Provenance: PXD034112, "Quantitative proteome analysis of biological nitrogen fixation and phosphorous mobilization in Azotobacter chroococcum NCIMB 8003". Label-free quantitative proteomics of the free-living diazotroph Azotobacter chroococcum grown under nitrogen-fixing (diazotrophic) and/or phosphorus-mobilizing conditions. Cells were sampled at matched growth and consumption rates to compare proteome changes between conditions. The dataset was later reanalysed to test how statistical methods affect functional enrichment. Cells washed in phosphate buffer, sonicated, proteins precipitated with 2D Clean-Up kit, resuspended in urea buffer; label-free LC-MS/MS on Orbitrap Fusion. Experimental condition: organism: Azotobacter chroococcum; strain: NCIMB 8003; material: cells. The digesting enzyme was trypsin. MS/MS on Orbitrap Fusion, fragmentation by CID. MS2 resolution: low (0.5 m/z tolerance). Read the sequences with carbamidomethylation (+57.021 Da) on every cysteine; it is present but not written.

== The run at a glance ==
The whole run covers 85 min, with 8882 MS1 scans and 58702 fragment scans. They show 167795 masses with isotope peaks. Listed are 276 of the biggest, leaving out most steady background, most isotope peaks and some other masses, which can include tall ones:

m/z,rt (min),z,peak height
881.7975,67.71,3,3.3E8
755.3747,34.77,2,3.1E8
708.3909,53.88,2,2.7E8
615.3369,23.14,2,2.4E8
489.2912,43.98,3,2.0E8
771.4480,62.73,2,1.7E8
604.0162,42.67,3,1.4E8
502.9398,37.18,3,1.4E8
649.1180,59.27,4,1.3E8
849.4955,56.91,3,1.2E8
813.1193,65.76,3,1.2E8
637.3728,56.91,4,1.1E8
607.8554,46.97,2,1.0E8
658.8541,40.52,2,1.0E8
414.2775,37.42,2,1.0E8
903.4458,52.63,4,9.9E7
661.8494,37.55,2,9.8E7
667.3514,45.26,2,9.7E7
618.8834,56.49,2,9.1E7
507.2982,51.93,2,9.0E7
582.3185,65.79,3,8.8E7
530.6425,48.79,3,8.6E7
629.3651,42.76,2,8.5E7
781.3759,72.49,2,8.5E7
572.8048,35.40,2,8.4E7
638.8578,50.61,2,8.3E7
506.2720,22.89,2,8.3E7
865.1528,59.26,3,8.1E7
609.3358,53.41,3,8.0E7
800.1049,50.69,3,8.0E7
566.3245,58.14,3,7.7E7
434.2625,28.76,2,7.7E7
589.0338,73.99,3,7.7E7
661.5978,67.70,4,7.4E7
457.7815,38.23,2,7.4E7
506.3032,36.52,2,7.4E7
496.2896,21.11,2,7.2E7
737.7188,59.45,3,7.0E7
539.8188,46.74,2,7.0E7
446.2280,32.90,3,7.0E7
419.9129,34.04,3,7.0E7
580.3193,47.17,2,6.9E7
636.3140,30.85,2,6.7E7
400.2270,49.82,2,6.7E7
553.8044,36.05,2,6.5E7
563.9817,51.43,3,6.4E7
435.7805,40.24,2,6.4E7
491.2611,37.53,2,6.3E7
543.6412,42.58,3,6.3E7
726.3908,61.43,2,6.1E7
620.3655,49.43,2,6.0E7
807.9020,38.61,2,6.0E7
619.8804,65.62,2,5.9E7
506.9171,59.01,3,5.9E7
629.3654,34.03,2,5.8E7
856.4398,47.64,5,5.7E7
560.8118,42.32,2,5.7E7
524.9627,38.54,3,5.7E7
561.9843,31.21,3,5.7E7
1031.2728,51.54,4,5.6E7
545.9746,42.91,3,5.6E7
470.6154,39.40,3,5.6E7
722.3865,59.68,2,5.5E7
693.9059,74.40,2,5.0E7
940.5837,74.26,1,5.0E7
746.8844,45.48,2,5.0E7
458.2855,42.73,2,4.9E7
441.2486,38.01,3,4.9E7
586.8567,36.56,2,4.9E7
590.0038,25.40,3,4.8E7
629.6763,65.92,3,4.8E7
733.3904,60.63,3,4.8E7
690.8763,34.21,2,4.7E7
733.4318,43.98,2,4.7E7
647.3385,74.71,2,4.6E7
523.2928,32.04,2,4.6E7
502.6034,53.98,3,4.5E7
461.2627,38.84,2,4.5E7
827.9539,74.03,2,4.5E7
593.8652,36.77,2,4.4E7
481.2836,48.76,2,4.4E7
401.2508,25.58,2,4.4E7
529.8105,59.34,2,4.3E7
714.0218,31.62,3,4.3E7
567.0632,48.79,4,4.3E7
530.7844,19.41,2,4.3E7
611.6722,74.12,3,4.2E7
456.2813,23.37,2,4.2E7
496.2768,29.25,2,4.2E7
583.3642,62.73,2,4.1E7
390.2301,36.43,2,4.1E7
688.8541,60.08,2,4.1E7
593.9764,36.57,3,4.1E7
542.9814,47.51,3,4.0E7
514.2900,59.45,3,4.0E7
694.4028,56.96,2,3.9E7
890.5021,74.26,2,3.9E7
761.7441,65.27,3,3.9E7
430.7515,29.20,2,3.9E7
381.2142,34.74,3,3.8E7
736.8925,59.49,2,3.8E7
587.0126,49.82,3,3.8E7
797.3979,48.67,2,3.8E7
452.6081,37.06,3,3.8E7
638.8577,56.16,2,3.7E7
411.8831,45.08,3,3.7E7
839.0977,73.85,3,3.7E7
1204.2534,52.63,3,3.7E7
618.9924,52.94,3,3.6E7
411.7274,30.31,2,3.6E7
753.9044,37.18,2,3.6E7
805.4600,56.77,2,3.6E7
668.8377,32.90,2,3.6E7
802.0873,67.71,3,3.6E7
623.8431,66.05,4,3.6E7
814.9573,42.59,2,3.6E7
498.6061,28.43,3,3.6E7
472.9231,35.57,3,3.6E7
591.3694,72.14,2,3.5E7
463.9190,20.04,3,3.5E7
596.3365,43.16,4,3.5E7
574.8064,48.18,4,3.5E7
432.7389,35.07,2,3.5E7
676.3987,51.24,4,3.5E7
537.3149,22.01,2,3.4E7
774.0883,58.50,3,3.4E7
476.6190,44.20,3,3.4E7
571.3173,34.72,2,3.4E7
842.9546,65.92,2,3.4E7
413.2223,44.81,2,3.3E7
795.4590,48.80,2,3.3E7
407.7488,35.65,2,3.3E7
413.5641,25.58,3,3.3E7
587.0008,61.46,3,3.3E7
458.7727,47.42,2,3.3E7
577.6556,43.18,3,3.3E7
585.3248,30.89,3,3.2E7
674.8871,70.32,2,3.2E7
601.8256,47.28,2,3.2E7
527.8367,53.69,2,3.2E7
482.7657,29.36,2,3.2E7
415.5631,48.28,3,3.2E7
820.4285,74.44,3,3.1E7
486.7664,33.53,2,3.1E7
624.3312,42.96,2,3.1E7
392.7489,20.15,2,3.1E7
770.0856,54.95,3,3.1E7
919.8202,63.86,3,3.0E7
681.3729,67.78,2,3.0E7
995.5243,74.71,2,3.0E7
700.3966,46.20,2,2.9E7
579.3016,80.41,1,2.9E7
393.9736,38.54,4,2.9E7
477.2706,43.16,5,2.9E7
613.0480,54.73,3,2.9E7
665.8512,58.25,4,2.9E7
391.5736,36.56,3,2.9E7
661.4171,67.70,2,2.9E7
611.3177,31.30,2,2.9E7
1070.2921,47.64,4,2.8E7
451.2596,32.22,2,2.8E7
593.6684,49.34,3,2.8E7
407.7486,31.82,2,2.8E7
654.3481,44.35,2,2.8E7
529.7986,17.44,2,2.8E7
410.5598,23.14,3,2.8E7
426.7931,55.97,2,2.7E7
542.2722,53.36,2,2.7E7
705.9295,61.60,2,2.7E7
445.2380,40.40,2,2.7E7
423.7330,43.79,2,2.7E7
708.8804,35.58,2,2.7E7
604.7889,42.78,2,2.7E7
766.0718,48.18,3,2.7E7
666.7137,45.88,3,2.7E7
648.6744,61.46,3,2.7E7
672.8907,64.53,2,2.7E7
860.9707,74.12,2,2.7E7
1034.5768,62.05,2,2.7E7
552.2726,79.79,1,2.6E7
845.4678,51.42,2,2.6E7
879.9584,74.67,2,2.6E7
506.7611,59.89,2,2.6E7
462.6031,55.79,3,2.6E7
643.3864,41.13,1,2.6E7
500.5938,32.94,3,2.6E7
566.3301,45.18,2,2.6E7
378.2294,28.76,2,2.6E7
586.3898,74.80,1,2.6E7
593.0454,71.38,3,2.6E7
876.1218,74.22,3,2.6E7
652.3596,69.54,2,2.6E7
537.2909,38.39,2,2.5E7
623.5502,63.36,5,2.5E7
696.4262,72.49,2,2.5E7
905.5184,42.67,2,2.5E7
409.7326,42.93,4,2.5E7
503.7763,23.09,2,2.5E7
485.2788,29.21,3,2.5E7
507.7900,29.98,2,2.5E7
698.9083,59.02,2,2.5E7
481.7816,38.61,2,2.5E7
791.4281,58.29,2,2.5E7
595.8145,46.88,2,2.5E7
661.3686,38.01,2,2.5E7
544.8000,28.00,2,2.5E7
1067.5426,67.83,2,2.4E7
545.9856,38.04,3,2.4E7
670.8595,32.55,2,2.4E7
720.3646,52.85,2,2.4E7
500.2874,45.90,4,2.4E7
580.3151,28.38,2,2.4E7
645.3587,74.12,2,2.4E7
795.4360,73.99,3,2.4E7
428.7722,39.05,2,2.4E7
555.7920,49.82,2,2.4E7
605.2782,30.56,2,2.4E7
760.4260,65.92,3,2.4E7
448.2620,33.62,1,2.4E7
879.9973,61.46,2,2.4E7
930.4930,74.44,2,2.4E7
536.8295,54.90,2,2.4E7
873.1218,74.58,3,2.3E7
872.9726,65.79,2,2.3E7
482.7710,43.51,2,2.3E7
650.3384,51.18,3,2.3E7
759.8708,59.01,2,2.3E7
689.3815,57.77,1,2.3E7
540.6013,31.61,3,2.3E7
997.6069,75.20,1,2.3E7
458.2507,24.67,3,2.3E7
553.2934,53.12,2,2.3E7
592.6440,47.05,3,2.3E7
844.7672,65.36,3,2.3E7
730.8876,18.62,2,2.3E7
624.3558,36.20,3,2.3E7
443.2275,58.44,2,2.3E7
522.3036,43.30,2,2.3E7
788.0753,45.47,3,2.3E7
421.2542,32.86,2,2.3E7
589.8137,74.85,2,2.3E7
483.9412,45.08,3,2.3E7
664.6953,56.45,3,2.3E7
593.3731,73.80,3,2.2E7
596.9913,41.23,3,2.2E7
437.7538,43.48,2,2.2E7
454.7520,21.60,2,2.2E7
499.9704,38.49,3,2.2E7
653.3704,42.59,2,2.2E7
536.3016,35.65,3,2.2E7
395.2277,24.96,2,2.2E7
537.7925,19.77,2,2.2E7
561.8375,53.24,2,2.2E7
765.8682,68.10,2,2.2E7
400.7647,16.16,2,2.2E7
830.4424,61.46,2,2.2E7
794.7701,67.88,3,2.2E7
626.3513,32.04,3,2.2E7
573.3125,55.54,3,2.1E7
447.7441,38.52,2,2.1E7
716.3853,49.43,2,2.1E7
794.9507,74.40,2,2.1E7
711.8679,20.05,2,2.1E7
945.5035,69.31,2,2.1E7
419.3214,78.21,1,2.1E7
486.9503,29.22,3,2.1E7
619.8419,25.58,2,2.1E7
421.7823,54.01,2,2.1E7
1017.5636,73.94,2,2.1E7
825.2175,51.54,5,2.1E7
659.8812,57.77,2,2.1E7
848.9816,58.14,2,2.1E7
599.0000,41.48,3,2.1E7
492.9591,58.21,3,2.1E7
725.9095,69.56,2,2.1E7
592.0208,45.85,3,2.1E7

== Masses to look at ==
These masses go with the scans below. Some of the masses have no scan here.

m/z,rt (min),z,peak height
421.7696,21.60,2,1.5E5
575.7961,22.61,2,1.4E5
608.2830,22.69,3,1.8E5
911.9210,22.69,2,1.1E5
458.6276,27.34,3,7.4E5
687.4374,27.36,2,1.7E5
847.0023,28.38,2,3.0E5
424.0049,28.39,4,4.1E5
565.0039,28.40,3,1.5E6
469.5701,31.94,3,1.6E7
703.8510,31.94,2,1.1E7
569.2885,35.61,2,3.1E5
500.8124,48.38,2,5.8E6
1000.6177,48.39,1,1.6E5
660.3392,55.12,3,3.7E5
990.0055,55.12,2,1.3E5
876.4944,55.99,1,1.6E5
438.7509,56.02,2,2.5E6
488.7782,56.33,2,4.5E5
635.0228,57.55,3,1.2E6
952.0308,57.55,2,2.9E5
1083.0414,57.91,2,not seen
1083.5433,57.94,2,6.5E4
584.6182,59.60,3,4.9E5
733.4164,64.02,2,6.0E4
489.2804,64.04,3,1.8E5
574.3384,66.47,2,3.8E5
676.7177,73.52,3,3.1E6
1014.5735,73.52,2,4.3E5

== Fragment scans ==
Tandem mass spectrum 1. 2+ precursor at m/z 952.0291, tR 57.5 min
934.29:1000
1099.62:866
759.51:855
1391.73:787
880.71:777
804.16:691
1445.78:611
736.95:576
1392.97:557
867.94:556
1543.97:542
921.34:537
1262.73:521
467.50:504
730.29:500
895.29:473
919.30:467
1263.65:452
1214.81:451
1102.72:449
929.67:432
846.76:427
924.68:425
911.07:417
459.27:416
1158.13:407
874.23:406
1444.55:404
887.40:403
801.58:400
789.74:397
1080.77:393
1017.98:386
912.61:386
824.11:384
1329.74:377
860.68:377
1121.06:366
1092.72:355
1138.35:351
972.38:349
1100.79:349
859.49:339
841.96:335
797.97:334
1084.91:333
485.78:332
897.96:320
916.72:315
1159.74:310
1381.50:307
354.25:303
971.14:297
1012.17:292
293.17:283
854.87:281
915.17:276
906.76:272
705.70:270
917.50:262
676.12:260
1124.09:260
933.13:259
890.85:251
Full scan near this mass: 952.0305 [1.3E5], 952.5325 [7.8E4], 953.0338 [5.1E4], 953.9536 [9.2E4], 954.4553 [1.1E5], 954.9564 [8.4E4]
First choice: AGQAALEYGLKNLDVNVK
P(correct): 99%
Marked peaks: y4 459.27 | y7 +NLD 801.58 | y8 +K 929.67 | y10 +GL 1099.62 | y11 +Y 1262.73 | y12 +E 1391.73 | y15++ +AAL 824.11 | y17++ +GQ 916.72 | b11 1102.72 | b13 +NL 1329.74 | b14 +D 1444.55 | b15 +V 1543.97 | y10 M+1 1100.79 | y11 M+1 1263.65

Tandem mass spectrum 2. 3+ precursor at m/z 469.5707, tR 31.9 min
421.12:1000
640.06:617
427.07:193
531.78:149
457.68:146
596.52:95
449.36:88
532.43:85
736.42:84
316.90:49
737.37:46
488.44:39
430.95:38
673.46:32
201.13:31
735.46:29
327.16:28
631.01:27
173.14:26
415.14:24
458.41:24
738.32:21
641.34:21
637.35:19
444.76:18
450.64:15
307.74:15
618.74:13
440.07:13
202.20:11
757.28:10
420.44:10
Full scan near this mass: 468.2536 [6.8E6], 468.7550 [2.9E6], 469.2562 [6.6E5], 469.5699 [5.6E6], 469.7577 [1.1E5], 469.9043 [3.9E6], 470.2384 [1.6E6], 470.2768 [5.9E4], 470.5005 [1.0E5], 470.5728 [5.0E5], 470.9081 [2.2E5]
First choice: GASESDLDESLKR
P(correct): 99%
Marked peaks: y5++ 316.90 | y7++ +LD 430.95 | y8++ +D 488.44 | y9++ +S 531.78 | y10++ +E 596.52 | y11++ +S 640.06 | y11+++ 427.07 | y11-H2O++ 631.01 | y11-H2O+++ 421.12 | b4-H2O 327.16

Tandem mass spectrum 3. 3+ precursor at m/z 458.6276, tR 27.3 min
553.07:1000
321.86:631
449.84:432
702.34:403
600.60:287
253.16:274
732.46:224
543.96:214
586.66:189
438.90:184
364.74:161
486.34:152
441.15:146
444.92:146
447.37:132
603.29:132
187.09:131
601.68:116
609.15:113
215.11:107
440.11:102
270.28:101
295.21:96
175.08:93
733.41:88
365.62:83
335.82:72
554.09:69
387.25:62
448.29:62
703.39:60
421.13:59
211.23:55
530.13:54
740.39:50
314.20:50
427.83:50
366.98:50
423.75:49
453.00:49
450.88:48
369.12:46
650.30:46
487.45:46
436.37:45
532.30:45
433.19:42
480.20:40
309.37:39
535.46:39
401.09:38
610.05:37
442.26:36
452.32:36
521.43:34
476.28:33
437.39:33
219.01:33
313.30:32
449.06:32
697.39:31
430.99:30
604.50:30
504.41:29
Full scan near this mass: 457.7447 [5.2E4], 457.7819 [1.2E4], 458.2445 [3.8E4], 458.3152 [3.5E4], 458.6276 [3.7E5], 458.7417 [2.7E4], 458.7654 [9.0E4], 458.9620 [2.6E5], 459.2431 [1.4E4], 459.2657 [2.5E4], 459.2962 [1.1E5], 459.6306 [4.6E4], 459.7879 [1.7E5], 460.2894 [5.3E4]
First choice: LRPLHDRVVIR
P(correct): 99%
Marked peaks: y1 +R 175.08 | y3 +VI 387.25 | y4 +V 486.34 | y5++ +R 321.86 | y5+++ 215.11 | y8++ +LHD 504.41 | y9++ +P 553.07 | b2 +LR 270.28 | b4 +PL 480.20 | b6 +HD 732.46 | b7++ +R 444.92 | b10++ +VVI 600.60 | y7-H2O++ 438.90 | b2-NH3 or y6+++ 253.16 | b9++ or y9-H2O++ 543.96 | y4 M+1 487.45 | b6 M+1 733.41

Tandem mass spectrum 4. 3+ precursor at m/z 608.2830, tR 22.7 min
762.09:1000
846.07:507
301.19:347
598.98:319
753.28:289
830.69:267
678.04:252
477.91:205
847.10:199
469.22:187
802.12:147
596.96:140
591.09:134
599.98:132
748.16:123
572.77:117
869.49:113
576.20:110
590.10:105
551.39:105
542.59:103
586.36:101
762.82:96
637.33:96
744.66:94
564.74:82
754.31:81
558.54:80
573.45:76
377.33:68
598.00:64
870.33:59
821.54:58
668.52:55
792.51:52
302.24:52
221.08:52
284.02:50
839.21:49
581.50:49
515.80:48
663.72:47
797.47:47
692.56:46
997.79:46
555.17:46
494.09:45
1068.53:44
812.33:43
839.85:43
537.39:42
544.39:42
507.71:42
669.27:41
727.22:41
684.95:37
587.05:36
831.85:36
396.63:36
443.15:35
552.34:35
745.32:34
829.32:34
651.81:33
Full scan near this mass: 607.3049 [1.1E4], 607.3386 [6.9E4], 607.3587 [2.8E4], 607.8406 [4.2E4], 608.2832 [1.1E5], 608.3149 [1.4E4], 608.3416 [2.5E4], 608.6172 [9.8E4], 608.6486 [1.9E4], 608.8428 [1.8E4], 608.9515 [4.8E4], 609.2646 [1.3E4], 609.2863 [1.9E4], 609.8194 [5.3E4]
First choice: YGNSQENSTHVHPAPAN
P(correct): 99%
Marked peaks: y3 +PAN 301.19 | y5 +PA 469.22 | y10++ 515.80 | y11++ +N 572.77 | y12++ +E 637.33 | y14++ +SQ 744.66 | y15++ +N 802.12 | y16++ +G 830.69 | b2 +YG 221.08 | b12++ 678.04 | b14++ +PA 762.09 | b16++ +PA 846.07 | b14-NH3++ or b14-H2O++ 753.28

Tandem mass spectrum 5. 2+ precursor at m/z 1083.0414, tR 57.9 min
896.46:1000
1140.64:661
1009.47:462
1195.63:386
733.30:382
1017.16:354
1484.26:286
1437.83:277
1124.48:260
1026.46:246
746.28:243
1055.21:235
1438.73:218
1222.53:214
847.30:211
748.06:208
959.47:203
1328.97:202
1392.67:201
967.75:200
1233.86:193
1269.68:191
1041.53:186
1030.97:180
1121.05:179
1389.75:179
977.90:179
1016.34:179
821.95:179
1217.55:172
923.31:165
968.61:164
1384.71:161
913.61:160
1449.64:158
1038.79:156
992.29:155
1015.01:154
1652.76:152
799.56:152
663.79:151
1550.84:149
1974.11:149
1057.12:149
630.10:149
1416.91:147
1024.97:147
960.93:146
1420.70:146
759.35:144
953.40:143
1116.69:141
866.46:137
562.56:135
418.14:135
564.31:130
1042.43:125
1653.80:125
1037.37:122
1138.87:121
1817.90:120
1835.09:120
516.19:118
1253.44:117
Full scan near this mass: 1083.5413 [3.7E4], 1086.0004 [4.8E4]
First choice: LADDVTLQNADIYGNGSSGVR
P(correct): 99%
Marked peaks: y4 418.14 | y8 733.30 | y9 +Y 896.46 | y10 +I 1009.47 | y11 +D 1124.48 | y12 +A 1195.63 | y14 +QN 1437.83 | y15 +L 1550.84 | y20++ 1026.46 | b10 1041.53 | b12 +DI 1269.68 | y14-NH3 1420.70 | b9-NH3 953.40 | b18-NH3 1817.90 | b10 M+1 1042.43 | y14 M+1 1438.73

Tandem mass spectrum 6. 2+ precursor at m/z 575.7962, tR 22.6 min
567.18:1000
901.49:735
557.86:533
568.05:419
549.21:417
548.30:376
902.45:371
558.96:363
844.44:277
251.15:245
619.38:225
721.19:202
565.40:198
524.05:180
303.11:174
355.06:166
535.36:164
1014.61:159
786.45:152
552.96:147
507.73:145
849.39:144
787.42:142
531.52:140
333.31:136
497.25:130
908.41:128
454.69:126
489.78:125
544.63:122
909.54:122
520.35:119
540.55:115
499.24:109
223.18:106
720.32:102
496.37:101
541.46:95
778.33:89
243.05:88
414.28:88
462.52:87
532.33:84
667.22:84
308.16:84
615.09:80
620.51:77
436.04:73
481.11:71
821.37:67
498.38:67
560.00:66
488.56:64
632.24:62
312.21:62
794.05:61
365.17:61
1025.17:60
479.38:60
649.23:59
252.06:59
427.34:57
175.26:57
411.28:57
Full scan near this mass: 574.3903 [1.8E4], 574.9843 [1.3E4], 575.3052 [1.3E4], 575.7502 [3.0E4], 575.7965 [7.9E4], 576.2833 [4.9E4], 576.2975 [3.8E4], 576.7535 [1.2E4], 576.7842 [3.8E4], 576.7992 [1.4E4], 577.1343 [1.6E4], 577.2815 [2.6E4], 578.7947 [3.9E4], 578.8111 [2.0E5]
First choice: ELSTTASQSAR
P(correct): 95%
Marked peaks: y1 +R 175.26 | y3 +SA 333.31 | y5 +SQ 548.30 | y6 +A 619.38 | y7 +T 720.32 | y8 +T 821.37 | y8++ 411.28 | y9 +S 908.41 | y9++ 454.69 | b2 +EL 243.05 | b3-H2O 312.21 | precursor-H2O++ 567.18 | y6 M+1 620.51

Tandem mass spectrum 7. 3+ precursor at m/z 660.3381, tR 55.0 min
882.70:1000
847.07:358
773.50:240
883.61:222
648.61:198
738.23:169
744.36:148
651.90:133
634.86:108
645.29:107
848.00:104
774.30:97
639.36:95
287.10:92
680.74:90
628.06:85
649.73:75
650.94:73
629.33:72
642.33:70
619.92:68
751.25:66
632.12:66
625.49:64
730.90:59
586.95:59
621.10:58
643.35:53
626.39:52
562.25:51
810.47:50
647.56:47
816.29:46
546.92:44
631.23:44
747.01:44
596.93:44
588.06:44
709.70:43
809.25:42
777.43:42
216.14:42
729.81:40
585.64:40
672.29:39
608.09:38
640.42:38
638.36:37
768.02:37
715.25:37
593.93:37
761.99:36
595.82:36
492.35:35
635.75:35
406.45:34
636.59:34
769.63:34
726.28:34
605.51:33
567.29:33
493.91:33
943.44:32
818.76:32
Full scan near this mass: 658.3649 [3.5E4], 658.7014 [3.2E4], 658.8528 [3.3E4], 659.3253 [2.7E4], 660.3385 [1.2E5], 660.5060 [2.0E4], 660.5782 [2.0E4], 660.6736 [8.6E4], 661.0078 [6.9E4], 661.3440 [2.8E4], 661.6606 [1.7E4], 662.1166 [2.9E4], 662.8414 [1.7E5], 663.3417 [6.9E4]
First choice: SQAFADGELRQTLNCIR
P(correct): 95%
Marked peaks: y4 562.25 | y10++ 651.90 | y11++ +G 680.74 | y12++ +D 738.23 | y13++ +A 773.50 | y14++ +F 847.07 | y15++ +A 882.70 | b2 +SQ 216.14 | b3 +A 287.10

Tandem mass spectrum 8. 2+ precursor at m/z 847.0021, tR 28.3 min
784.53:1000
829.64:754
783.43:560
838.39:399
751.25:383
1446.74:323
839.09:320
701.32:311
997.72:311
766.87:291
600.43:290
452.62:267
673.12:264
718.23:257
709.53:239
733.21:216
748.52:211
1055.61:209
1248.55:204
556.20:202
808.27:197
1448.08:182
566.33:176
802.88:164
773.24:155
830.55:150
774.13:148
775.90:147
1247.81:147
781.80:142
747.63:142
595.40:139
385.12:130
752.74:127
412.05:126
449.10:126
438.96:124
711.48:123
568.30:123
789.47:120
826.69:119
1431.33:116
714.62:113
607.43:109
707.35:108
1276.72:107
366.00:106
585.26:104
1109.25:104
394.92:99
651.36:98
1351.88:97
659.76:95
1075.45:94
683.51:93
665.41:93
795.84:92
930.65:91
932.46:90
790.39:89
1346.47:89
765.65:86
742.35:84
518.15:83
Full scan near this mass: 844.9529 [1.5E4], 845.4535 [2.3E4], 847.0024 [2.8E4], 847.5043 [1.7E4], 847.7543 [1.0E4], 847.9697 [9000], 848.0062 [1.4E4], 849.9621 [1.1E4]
First choice: AALQLAQGGHKTAVVTK
P(correct): 90%
Marked peaks: y10 997.72 | b6 568.30 | b11 1075.45 | b13 +TA 1247.81 | y6-H2O 600.43 | precursor-H2O++ 838.39

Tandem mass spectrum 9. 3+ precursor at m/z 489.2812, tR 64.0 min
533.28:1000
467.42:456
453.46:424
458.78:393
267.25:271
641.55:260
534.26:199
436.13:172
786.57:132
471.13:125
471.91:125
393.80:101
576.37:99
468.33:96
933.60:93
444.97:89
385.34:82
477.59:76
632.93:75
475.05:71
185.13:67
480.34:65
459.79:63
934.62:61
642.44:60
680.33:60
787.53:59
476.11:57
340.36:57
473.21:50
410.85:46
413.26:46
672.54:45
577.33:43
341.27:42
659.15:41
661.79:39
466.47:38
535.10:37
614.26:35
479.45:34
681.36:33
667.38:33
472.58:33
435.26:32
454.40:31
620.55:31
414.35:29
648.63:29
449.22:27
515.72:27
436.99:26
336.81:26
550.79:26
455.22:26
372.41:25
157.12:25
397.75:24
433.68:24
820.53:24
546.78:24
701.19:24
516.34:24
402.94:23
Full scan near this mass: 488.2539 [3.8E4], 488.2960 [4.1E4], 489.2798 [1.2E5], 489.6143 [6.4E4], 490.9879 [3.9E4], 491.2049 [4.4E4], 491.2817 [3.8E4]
First choice: ALLRAFNFPFRN
P(correct): 99%
Marked peaks: y3 +FRN 436.13 | y4 +P 533.28 | y4++ 267.25 | y5 +F 680.33 | y6++ +N 397.75 | y7++ +F 471.13 | y10++ +LRA 641.55 | b2 +AL 185.13 | b6 672.54 | b6++ 336.81 | b7 +N 786.57 | b7++ 393.80 | b8 +F 933.60 | b8++ 467.42 | b11++ +PFR 667.38 | a2 157.12 | y3 M+1 436.99 | y4 M+1 534.26 | y5 M+1 681.36 | b7 M+1 787.53 | b8 M+1 934.62

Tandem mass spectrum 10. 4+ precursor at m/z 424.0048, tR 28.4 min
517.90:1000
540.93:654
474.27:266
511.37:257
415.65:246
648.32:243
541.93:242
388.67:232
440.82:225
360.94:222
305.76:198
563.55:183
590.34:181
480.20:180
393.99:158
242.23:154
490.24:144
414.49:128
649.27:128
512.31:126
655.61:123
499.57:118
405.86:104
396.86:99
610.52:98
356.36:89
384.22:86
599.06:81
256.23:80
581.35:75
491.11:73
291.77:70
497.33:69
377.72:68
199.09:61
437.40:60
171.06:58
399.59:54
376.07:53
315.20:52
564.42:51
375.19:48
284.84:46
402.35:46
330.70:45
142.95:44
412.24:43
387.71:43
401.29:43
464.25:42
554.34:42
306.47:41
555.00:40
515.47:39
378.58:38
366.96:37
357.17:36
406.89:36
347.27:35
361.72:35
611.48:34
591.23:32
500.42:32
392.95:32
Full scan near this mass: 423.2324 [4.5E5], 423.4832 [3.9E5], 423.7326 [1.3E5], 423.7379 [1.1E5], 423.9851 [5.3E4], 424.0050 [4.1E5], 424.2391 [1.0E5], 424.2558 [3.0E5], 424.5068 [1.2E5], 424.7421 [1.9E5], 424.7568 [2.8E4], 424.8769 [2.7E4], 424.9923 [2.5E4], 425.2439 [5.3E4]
First choice: AALQLAQGGHKTAVVTK
P(correct): 99%
Marked peaks: y3 +VTK 347.27 | y10++ 499.57 | y11++ +Q 563.55 | y12++ +A 599.06 | y13++ +L 655.61 | y15+++ +LQ 517.90 | b2 +AA 142.95 | b3 +L 256.23 | b4 +Q 384.22 | b5 +L 497.33 | b9++ 405.86 | b9-H2O++ 396.86 | y14+++ or b5-NH3 480.20

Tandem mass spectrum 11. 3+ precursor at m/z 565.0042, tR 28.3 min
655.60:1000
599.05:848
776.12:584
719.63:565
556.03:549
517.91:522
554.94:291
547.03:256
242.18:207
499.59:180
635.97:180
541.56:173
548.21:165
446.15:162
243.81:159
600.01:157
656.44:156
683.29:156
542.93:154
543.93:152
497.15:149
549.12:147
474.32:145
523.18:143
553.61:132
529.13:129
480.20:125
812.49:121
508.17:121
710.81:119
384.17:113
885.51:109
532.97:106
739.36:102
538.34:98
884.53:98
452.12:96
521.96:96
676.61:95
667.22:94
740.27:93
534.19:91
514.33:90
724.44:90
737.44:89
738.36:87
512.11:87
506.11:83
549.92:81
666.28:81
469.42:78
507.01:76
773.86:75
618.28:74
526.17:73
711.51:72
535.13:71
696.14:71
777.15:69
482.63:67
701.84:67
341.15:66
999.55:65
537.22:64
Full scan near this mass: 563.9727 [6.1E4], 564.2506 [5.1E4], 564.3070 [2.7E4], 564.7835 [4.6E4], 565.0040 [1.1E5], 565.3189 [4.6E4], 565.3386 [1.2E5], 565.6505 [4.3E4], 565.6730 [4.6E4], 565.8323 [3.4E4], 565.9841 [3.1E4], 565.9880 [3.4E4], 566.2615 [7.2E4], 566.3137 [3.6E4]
The same neutral mass as scan 10, at another charge and at about the same time. Shared peaks include that scan's b4, b5, y10++, y12++, y13++ and y15+++.
First choice: AALQLAQGGHKTAVVTK
P(correct): 99%
Marked peaks: y4 446.15 | y6 +TA 618.28 | y10++ 499.59 | y12++ +AQ 599.05 | y13++ +L 655.60 | y14++ +Q 719.63 | y15++ +L 776.12 | y15+++ 517.91 | y16+++ +A 541.56 | b4 384.17 | b5 +L 497.15 | b10++ 474.32 | b11++ +K 538.34 | b16++ 773.86 | y14+++ or b5-NH3 480.20

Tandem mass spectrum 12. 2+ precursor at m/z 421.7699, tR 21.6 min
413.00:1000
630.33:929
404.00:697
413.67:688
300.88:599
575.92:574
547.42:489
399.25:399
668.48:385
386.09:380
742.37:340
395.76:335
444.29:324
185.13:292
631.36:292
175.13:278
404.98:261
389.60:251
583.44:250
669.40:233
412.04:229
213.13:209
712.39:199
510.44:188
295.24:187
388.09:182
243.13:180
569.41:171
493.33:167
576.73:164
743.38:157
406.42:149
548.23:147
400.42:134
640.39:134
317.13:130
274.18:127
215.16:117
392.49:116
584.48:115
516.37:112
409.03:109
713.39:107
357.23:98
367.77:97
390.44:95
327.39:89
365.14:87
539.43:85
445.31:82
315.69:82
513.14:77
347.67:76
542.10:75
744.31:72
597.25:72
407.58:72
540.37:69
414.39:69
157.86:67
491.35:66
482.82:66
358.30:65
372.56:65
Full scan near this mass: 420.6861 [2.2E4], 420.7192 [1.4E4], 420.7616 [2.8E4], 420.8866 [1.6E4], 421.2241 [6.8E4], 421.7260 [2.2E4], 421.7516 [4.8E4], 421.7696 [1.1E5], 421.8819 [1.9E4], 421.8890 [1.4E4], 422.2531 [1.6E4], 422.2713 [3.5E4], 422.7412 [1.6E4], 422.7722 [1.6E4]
First choice: none found

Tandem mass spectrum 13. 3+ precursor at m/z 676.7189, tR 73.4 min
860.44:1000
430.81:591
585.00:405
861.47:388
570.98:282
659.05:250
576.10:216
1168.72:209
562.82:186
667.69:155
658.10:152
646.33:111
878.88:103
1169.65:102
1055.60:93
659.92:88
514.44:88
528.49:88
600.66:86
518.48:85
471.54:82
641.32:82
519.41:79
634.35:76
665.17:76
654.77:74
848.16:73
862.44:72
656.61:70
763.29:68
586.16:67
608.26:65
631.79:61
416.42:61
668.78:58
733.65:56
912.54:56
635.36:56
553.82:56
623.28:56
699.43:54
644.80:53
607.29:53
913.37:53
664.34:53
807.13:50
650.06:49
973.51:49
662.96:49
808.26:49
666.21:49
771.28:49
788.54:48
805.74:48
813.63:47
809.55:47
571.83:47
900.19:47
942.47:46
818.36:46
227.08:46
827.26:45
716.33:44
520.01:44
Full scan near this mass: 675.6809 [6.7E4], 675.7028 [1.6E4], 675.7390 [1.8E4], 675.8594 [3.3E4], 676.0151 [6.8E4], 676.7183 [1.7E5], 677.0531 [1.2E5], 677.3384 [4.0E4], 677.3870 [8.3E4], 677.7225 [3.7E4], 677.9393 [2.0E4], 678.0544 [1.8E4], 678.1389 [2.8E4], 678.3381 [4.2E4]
First choice: LGKGETLDQLLPEAFAVAR
P(correct): 99%
Marked peaks: y4 416.42 | y6 +AF 634.35 | y8 +PE 860.44 | y8++ 430.81 | y9 +L 973.51 | b7 699.43 | b9 +DQ 942.47 | b9++ 471.54 | b10 +L 1055.60 | b10++ 528.49 | b11 +L 1168.72 | b11++ 585.00 | b14++ +PEA 733.65 | b15++ +F 807.13 | b11-H2O++ 576.10 | y8 M+1 861.47 | b11 M+1 1169.65

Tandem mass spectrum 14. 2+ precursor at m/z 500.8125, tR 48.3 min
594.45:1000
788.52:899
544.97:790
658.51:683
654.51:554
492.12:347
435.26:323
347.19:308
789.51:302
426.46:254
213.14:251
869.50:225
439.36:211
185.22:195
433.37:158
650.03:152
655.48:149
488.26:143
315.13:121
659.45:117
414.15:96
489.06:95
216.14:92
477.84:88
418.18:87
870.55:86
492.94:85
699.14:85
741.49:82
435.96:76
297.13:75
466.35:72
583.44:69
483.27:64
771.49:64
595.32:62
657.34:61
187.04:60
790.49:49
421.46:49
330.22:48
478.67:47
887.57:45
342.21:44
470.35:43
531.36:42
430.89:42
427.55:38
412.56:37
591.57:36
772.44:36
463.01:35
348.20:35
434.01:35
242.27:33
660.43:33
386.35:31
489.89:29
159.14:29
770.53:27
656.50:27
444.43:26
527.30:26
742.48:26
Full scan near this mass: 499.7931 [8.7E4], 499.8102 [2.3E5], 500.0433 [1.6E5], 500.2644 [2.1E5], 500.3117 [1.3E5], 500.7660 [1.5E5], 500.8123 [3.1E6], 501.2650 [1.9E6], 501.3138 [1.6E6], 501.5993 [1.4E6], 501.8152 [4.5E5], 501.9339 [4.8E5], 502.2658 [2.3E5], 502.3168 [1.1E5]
First choice: LVEKLASQL
P(correct): 99%
Marked peaks: y3 +SQL 347.19 | y4 +A 418.18 | y5 +L 531.36 | y6 +K 659.45 | y7 +E 788.52 | y8 +V 887.57 | b2 +LV 213.14 | b3 +E 342.21 | b4 +K 470.35 | b5 +L 583.44 | b6 +A 654.51 | b7 +S 741.49 | b8 +Q 869.50 | y7-H2O 770.53 | y7-NH3 771.49 | a2 185.22 | b8++ or y8-H2O++ 435.26 | precursor-H2O++ 492.12 | b6 M+1 655.48 | y6 M+1 660.43 | b7 M+1 742.48 | y7-NH3 M+1 772.44 | y7 M+1 789.51 | b8 M+1 870.55

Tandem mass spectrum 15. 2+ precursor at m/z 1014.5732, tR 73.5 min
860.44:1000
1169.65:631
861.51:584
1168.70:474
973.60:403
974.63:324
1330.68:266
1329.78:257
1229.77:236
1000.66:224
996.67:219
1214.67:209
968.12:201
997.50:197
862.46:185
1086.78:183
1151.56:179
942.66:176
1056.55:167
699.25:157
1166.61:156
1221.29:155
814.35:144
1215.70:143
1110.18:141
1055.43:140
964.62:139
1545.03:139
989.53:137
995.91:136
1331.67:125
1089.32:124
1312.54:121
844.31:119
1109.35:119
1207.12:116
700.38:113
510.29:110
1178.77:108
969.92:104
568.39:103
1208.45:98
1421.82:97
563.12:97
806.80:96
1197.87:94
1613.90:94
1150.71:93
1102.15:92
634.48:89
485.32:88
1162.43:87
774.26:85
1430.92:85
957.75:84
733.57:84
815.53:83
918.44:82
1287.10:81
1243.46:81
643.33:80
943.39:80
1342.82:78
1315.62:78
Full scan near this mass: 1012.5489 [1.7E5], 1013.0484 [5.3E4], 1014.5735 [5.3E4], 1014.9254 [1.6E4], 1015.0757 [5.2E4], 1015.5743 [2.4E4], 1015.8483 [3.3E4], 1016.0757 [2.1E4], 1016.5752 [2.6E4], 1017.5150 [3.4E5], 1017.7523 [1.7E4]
The same neutral mass as scan 13, at another charge and at about the same time. Recurring here: scan 13's b7, b9, b10, b11, y6, y8 and y9.
First choice: LGKGETLDQLLPEAFAVAR
P(correct): 99%
Marked peaks: y5 563.12 | y6 +A 634.48 | y8 +PE 860.44 | y9 +L 973.60 | y10 +L 1086.78 | y11 +Q 1214.67 | y12 +D 1329.78 | b5 485.32 | b7 +TL 699.25 | b8 +D 814.35 | b9 +Q 942.66 | b10 +L 1055.43 | b11 +L 1168.70 | b6-H2O 568.39 | b11-H2O 1150.71 | b8 M+1 815.53 | y8 M+1 861.51 | y11 M+1 1215.70 | y12 M+1 1330.68

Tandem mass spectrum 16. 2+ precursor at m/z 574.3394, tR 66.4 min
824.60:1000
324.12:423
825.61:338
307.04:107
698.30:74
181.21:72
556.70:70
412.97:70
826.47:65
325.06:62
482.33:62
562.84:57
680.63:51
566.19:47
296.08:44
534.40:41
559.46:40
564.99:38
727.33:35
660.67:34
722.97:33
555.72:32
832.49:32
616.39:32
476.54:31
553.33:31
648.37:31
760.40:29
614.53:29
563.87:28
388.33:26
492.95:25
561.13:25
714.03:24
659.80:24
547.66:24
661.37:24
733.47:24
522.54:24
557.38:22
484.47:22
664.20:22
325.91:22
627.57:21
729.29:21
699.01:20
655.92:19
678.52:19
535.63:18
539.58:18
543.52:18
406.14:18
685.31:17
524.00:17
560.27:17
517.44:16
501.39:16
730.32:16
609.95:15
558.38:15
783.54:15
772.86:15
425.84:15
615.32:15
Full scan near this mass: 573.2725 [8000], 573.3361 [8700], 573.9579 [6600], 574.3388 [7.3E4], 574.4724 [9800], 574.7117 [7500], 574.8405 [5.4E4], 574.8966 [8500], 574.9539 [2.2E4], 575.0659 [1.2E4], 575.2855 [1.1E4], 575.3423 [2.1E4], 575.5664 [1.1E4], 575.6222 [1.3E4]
First choice: YCPLLIAIGK
P(correct): 99%
Marked peaks: y4 388.33 | y6 +LI 614.53 | y8 +PL 824.60 | b2 +YC 324.12 | b4 +PL 534.40 | b6 +LI 760.40 | b2-NH3 307.04 | a2 296.08 | y8 M+1 825.61

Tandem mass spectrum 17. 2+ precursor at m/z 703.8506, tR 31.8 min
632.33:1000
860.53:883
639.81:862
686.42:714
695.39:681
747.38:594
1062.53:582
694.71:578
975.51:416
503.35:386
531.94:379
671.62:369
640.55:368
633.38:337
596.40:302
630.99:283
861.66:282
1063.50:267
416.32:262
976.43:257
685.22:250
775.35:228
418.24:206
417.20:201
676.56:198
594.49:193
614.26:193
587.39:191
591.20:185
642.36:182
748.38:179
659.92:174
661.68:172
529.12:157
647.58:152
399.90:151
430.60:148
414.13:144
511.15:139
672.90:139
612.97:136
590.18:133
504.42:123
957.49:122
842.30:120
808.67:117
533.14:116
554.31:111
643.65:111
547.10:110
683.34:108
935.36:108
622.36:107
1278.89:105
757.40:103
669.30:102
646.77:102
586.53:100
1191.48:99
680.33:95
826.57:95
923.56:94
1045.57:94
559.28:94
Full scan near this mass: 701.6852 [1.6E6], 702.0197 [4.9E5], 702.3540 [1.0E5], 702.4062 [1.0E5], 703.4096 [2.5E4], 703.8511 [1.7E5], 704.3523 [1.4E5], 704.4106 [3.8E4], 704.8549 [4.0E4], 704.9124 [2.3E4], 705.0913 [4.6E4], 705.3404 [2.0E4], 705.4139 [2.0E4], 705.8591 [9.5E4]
The same neutral mass as scan 2, at another charge and at about the same time. Shared peaks include that scan's y9++, y10++ and y11++.
First choice: GASESDLDESLKR
P(correct): 99%
Marked peaks: y3 +LKR 416.32 | y4 +S 503.35 | y5 +E 632.33 | y6 +D 747.38 | y7 +L 860.53 | y8 +D 975.51 | y9 +S 1062.53 | y9++ 531.94 | y10 +E 1191.48 | y10++ 596.40 | y11++ +S 639.81 | b6 547.10 | b8 +LD 775.35 | y8-H2O 957.49 | y9-NH3 1045.57 | b5-H2O 414.13 | b6-H2O 529.12 | b7-H2O 642.36 | b8-H2O 757.40 | precursor-H2O++ 694.71 | y4 M+1 504.42 | y5 M+1 633.38 | y6 M+1 748.38 | y7 M+1 861.66 | y8 M+1 976.43 | y9 M+1 1063.50

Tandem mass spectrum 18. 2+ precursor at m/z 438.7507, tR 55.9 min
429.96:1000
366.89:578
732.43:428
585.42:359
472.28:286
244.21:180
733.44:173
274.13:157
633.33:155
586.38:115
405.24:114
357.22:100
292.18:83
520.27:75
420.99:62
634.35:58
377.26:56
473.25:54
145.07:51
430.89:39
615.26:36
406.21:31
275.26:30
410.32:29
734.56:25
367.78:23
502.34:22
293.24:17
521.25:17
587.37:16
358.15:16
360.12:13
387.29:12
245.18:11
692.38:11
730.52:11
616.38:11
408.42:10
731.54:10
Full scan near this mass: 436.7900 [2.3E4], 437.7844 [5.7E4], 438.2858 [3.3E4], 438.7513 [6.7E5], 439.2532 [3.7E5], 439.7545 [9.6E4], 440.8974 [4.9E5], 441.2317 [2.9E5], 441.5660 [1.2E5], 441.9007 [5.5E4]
First choice: GSFLDLPK
P(correct): 99%
Marked peaks: y2 +PK 244.21 | y3 +L 357.22 | y4 +D 472.28 | y5 +L 585.42 | y6 +F 732.43 | y6++ 366.89 | y7++ +S 410.32 | b2 +GS 145.07 | b3 +F 292.18 | b4 +L 405.24 | b5 +D 520.27 | b6 +L 633.33 | b3-H2O 274.13 | b5-H2O 502.34 | b6-H2O 615.26 | a4 377.26 | precursor-H2O++ 429.96 | y3 M+1 358.15 | b4 M+1 406.21 | y4 M+1 473.25 | b5 M+1 521.25 | y5 M+1 586.38 | b6-H2O M+1 616.38 | b6 M+1 634.35 | y6 M+1 733.44

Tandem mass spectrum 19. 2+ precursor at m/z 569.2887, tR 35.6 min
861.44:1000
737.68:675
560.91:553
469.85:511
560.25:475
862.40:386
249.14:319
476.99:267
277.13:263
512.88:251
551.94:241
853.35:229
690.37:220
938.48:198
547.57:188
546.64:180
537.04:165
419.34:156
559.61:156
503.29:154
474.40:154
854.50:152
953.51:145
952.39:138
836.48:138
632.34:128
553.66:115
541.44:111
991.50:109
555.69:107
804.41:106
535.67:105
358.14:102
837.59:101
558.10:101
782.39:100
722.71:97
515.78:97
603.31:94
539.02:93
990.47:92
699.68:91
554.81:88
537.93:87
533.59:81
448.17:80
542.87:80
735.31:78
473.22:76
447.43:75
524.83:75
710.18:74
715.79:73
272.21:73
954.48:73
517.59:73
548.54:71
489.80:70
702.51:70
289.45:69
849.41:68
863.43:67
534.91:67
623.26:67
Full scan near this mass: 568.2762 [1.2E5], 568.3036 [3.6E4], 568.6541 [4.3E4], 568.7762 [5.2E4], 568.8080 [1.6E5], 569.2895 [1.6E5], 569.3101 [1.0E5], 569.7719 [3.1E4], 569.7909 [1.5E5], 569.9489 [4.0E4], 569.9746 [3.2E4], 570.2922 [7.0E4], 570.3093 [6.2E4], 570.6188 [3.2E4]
First choice: LYGNSEDLAR
P(correct): 99%
Marked peaks: y4 474.40 | y5 +E 603.31 | y6 +S 690.37 | y7 +N 804.41 | y8 +G 861.44 | y9++ +Y 512.88 | b2 +LY 277.13 | b4 +GN 448.17 | a2 249.14 | precursor-H2O++ 560.25 | y8 M+1 862.40

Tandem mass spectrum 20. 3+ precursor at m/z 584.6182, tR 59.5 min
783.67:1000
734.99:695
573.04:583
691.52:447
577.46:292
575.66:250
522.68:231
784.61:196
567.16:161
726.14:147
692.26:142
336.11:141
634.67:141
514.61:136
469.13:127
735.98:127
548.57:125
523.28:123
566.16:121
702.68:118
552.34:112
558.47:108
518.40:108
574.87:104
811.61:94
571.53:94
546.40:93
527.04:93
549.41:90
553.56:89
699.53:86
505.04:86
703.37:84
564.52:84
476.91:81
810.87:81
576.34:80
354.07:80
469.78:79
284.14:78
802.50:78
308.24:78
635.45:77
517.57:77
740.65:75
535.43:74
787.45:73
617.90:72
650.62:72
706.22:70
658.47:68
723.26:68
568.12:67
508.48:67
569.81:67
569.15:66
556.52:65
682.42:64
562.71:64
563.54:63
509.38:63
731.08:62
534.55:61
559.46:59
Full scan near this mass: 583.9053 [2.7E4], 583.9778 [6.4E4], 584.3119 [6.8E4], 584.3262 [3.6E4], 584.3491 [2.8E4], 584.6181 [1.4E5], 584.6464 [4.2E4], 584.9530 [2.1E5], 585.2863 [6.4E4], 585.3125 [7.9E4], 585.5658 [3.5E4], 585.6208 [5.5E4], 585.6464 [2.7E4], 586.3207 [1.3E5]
First choice: WPSLDTDRFEGCIR
P(correct): 85%
Competing matches: other (15%)
Marked peaks: y7++ 469.13 | y8++ +D 527.04 | y9++ +T 577.46 | y11++ +LD 691.52 | y12++ +S 734.99 | y13++ +P 783.67 | b2 +WP 284.14

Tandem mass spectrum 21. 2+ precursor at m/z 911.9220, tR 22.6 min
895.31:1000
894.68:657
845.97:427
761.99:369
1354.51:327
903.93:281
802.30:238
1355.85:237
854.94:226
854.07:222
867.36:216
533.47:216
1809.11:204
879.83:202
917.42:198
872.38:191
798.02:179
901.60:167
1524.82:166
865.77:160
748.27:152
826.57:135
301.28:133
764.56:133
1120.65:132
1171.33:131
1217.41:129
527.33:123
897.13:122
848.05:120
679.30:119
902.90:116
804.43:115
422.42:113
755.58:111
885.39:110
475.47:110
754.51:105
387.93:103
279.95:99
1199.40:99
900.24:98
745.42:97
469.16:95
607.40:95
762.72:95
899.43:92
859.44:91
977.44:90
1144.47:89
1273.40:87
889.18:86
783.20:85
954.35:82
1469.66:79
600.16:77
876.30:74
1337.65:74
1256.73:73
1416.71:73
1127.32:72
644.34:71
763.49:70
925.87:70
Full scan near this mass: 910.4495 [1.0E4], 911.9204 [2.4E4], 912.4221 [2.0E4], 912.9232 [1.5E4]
Same neutral mass as scan 4, at another charge and at about the same time. The peaks in common include that scan's b14++, b16++, y3 and y5.
First choice: YGNSQENSTHVHPAPAN
P(correct): 99%
Marked peaks: y3 +PAN 301.28 | y5 +PA 469.16 | y11 1144.47 | y12 +E 1273.40 | b6 679.30 | b11 1217.41 | b12 +H 1354.51 | b14++ +PA 761.99 | b16++ +PA 845.97 | y11-NH3 1127.32 | y12-NH3 1256.73 | b11-H2O 1199.40 | b11-H2O++ 600.16 | b12-NH3 1337.65 | precursor-H2O++ 902.90

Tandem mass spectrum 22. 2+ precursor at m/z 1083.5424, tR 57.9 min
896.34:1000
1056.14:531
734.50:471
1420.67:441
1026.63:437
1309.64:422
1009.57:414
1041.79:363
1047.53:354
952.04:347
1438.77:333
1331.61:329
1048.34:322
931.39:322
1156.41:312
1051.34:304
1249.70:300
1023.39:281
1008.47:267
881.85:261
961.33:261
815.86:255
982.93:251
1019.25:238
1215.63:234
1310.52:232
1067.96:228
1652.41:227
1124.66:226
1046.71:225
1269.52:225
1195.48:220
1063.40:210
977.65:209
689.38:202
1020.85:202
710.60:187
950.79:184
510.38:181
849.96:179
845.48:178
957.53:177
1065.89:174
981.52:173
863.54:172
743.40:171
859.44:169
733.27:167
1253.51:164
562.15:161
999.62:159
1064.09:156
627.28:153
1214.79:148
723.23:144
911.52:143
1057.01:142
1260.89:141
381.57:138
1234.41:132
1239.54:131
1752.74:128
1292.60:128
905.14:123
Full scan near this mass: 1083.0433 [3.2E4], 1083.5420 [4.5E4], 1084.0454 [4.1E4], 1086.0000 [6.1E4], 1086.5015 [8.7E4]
First choice: LADDVTLQNADIYGNGSSGVR picked at isotope +1
P(correct): 90%
Marked peaks: y6 562.15 | y8 +GN 733.27 | y9 +Y 896.34 | y10 +I 1009.57 | y11 +D 1124.66 | y12 +A 1195.48 | y13 +N 1309.64 | y20++ 1026.63 | b10 1041.79 | b11 +D 1156.41 | b12 +I 1269.52 | y13-NH3 1292.60 | b10-H2O 1023.39 | y13 M+1 1310.52

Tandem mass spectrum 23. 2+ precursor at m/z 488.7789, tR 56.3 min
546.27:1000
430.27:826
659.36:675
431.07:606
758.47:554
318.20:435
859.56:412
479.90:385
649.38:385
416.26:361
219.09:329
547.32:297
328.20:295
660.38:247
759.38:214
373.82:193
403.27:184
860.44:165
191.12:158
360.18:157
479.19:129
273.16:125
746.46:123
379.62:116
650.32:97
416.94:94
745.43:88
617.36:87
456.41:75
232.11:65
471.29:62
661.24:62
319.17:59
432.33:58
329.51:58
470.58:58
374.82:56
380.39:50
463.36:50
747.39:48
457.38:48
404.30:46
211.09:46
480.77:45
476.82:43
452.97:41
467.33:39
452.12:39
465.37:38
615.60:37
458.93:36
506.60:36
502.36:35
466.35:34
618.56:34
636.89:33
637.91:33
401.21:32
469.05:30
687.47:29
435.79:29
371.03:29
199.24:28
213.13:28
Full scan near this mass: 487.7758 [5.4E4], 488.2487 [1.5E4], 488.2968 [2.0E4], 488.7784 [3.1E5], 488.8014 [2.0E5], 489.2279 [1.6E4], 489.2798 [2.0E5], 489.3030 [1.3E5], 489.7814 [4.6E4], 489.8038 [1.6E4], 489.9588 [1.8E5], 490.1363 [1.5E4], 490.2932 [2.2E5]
First choice: FAVIWQGR
P(correct): 99%
Marked peaks: y2 +GR 232.11 | y3 +Q 360.18 | y4 +W 546.27 | y5 +I 659.36 | y6 +V 758.47 | y6++ 379.62 | b2 +FA 219.09 | b3 +V 318.20 | b5 +IW 617.36 | b6 +Q 745.43 | a2 191.12 | a4 403.27 | precursor-H2O++ 479.90 | y4 M+1 547.32 | b5 M+1 618.56 | y5 M+1 660.38 | y6 M+1 759.38

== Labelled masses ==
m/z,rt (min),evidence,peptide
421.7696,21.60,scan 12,not assigned
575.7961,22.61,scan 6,ELSTTASQSAR
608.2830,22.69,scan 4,YGNSQENSTHVHPAPAN
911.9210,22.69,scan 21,YGNSQENSTHVHPAPAN
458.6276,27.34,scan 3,LRPLHDRVVIR
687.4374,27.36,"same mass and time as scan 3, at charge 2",LRPLHDRVVIR
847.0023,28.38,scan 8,AALQLAQGGHKTAVVTK
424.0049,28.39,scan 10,AALQLAQGGHKTAVVTK
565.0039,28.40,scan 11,AALQLAQGGHKTAVVTK
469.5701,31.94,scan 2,GASESDLDESLKR
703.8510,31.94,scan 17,GASESDLDESLKR
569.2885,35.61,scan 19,LYGNSEDLAR
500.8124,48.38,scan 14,LVEKLASQL
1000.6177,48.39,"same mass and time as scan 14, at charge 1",LVEKLASQL
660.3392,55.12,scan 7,SQAFADGELRQTLNCIR
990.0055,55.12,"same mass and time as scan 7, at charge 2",SQAFADGELRQTLNCIR
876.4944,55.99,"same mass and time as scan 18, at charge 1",GSFLDLPK
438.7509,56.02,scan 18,GSFLDLPK
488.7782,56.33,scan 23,FAVIWQGR
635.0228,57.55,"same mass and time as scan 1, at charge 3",AGQAALEYGLKNLDVNVK
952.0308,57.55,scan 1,AGQAALEYGLKNLDVNVK
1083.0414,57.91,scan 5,LADDVTLQNADIYGNGSSGVR
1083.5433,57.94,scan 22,LADDVTLQNADIYGNGSSGVR picked at isotope +1
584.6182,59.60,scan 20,WPSLDTDRFEGCIR
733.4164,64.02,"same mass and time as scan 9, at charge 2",ALLRAFNFPFRN
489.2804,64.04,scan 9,ALLRAFNFPFRN
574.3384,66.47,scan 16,YCPLLIAIGK
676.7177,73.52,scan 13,LGKGETLDQLLPEAFAVAR
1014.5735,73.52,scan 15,LGKGETLDQLLPEAFAVAR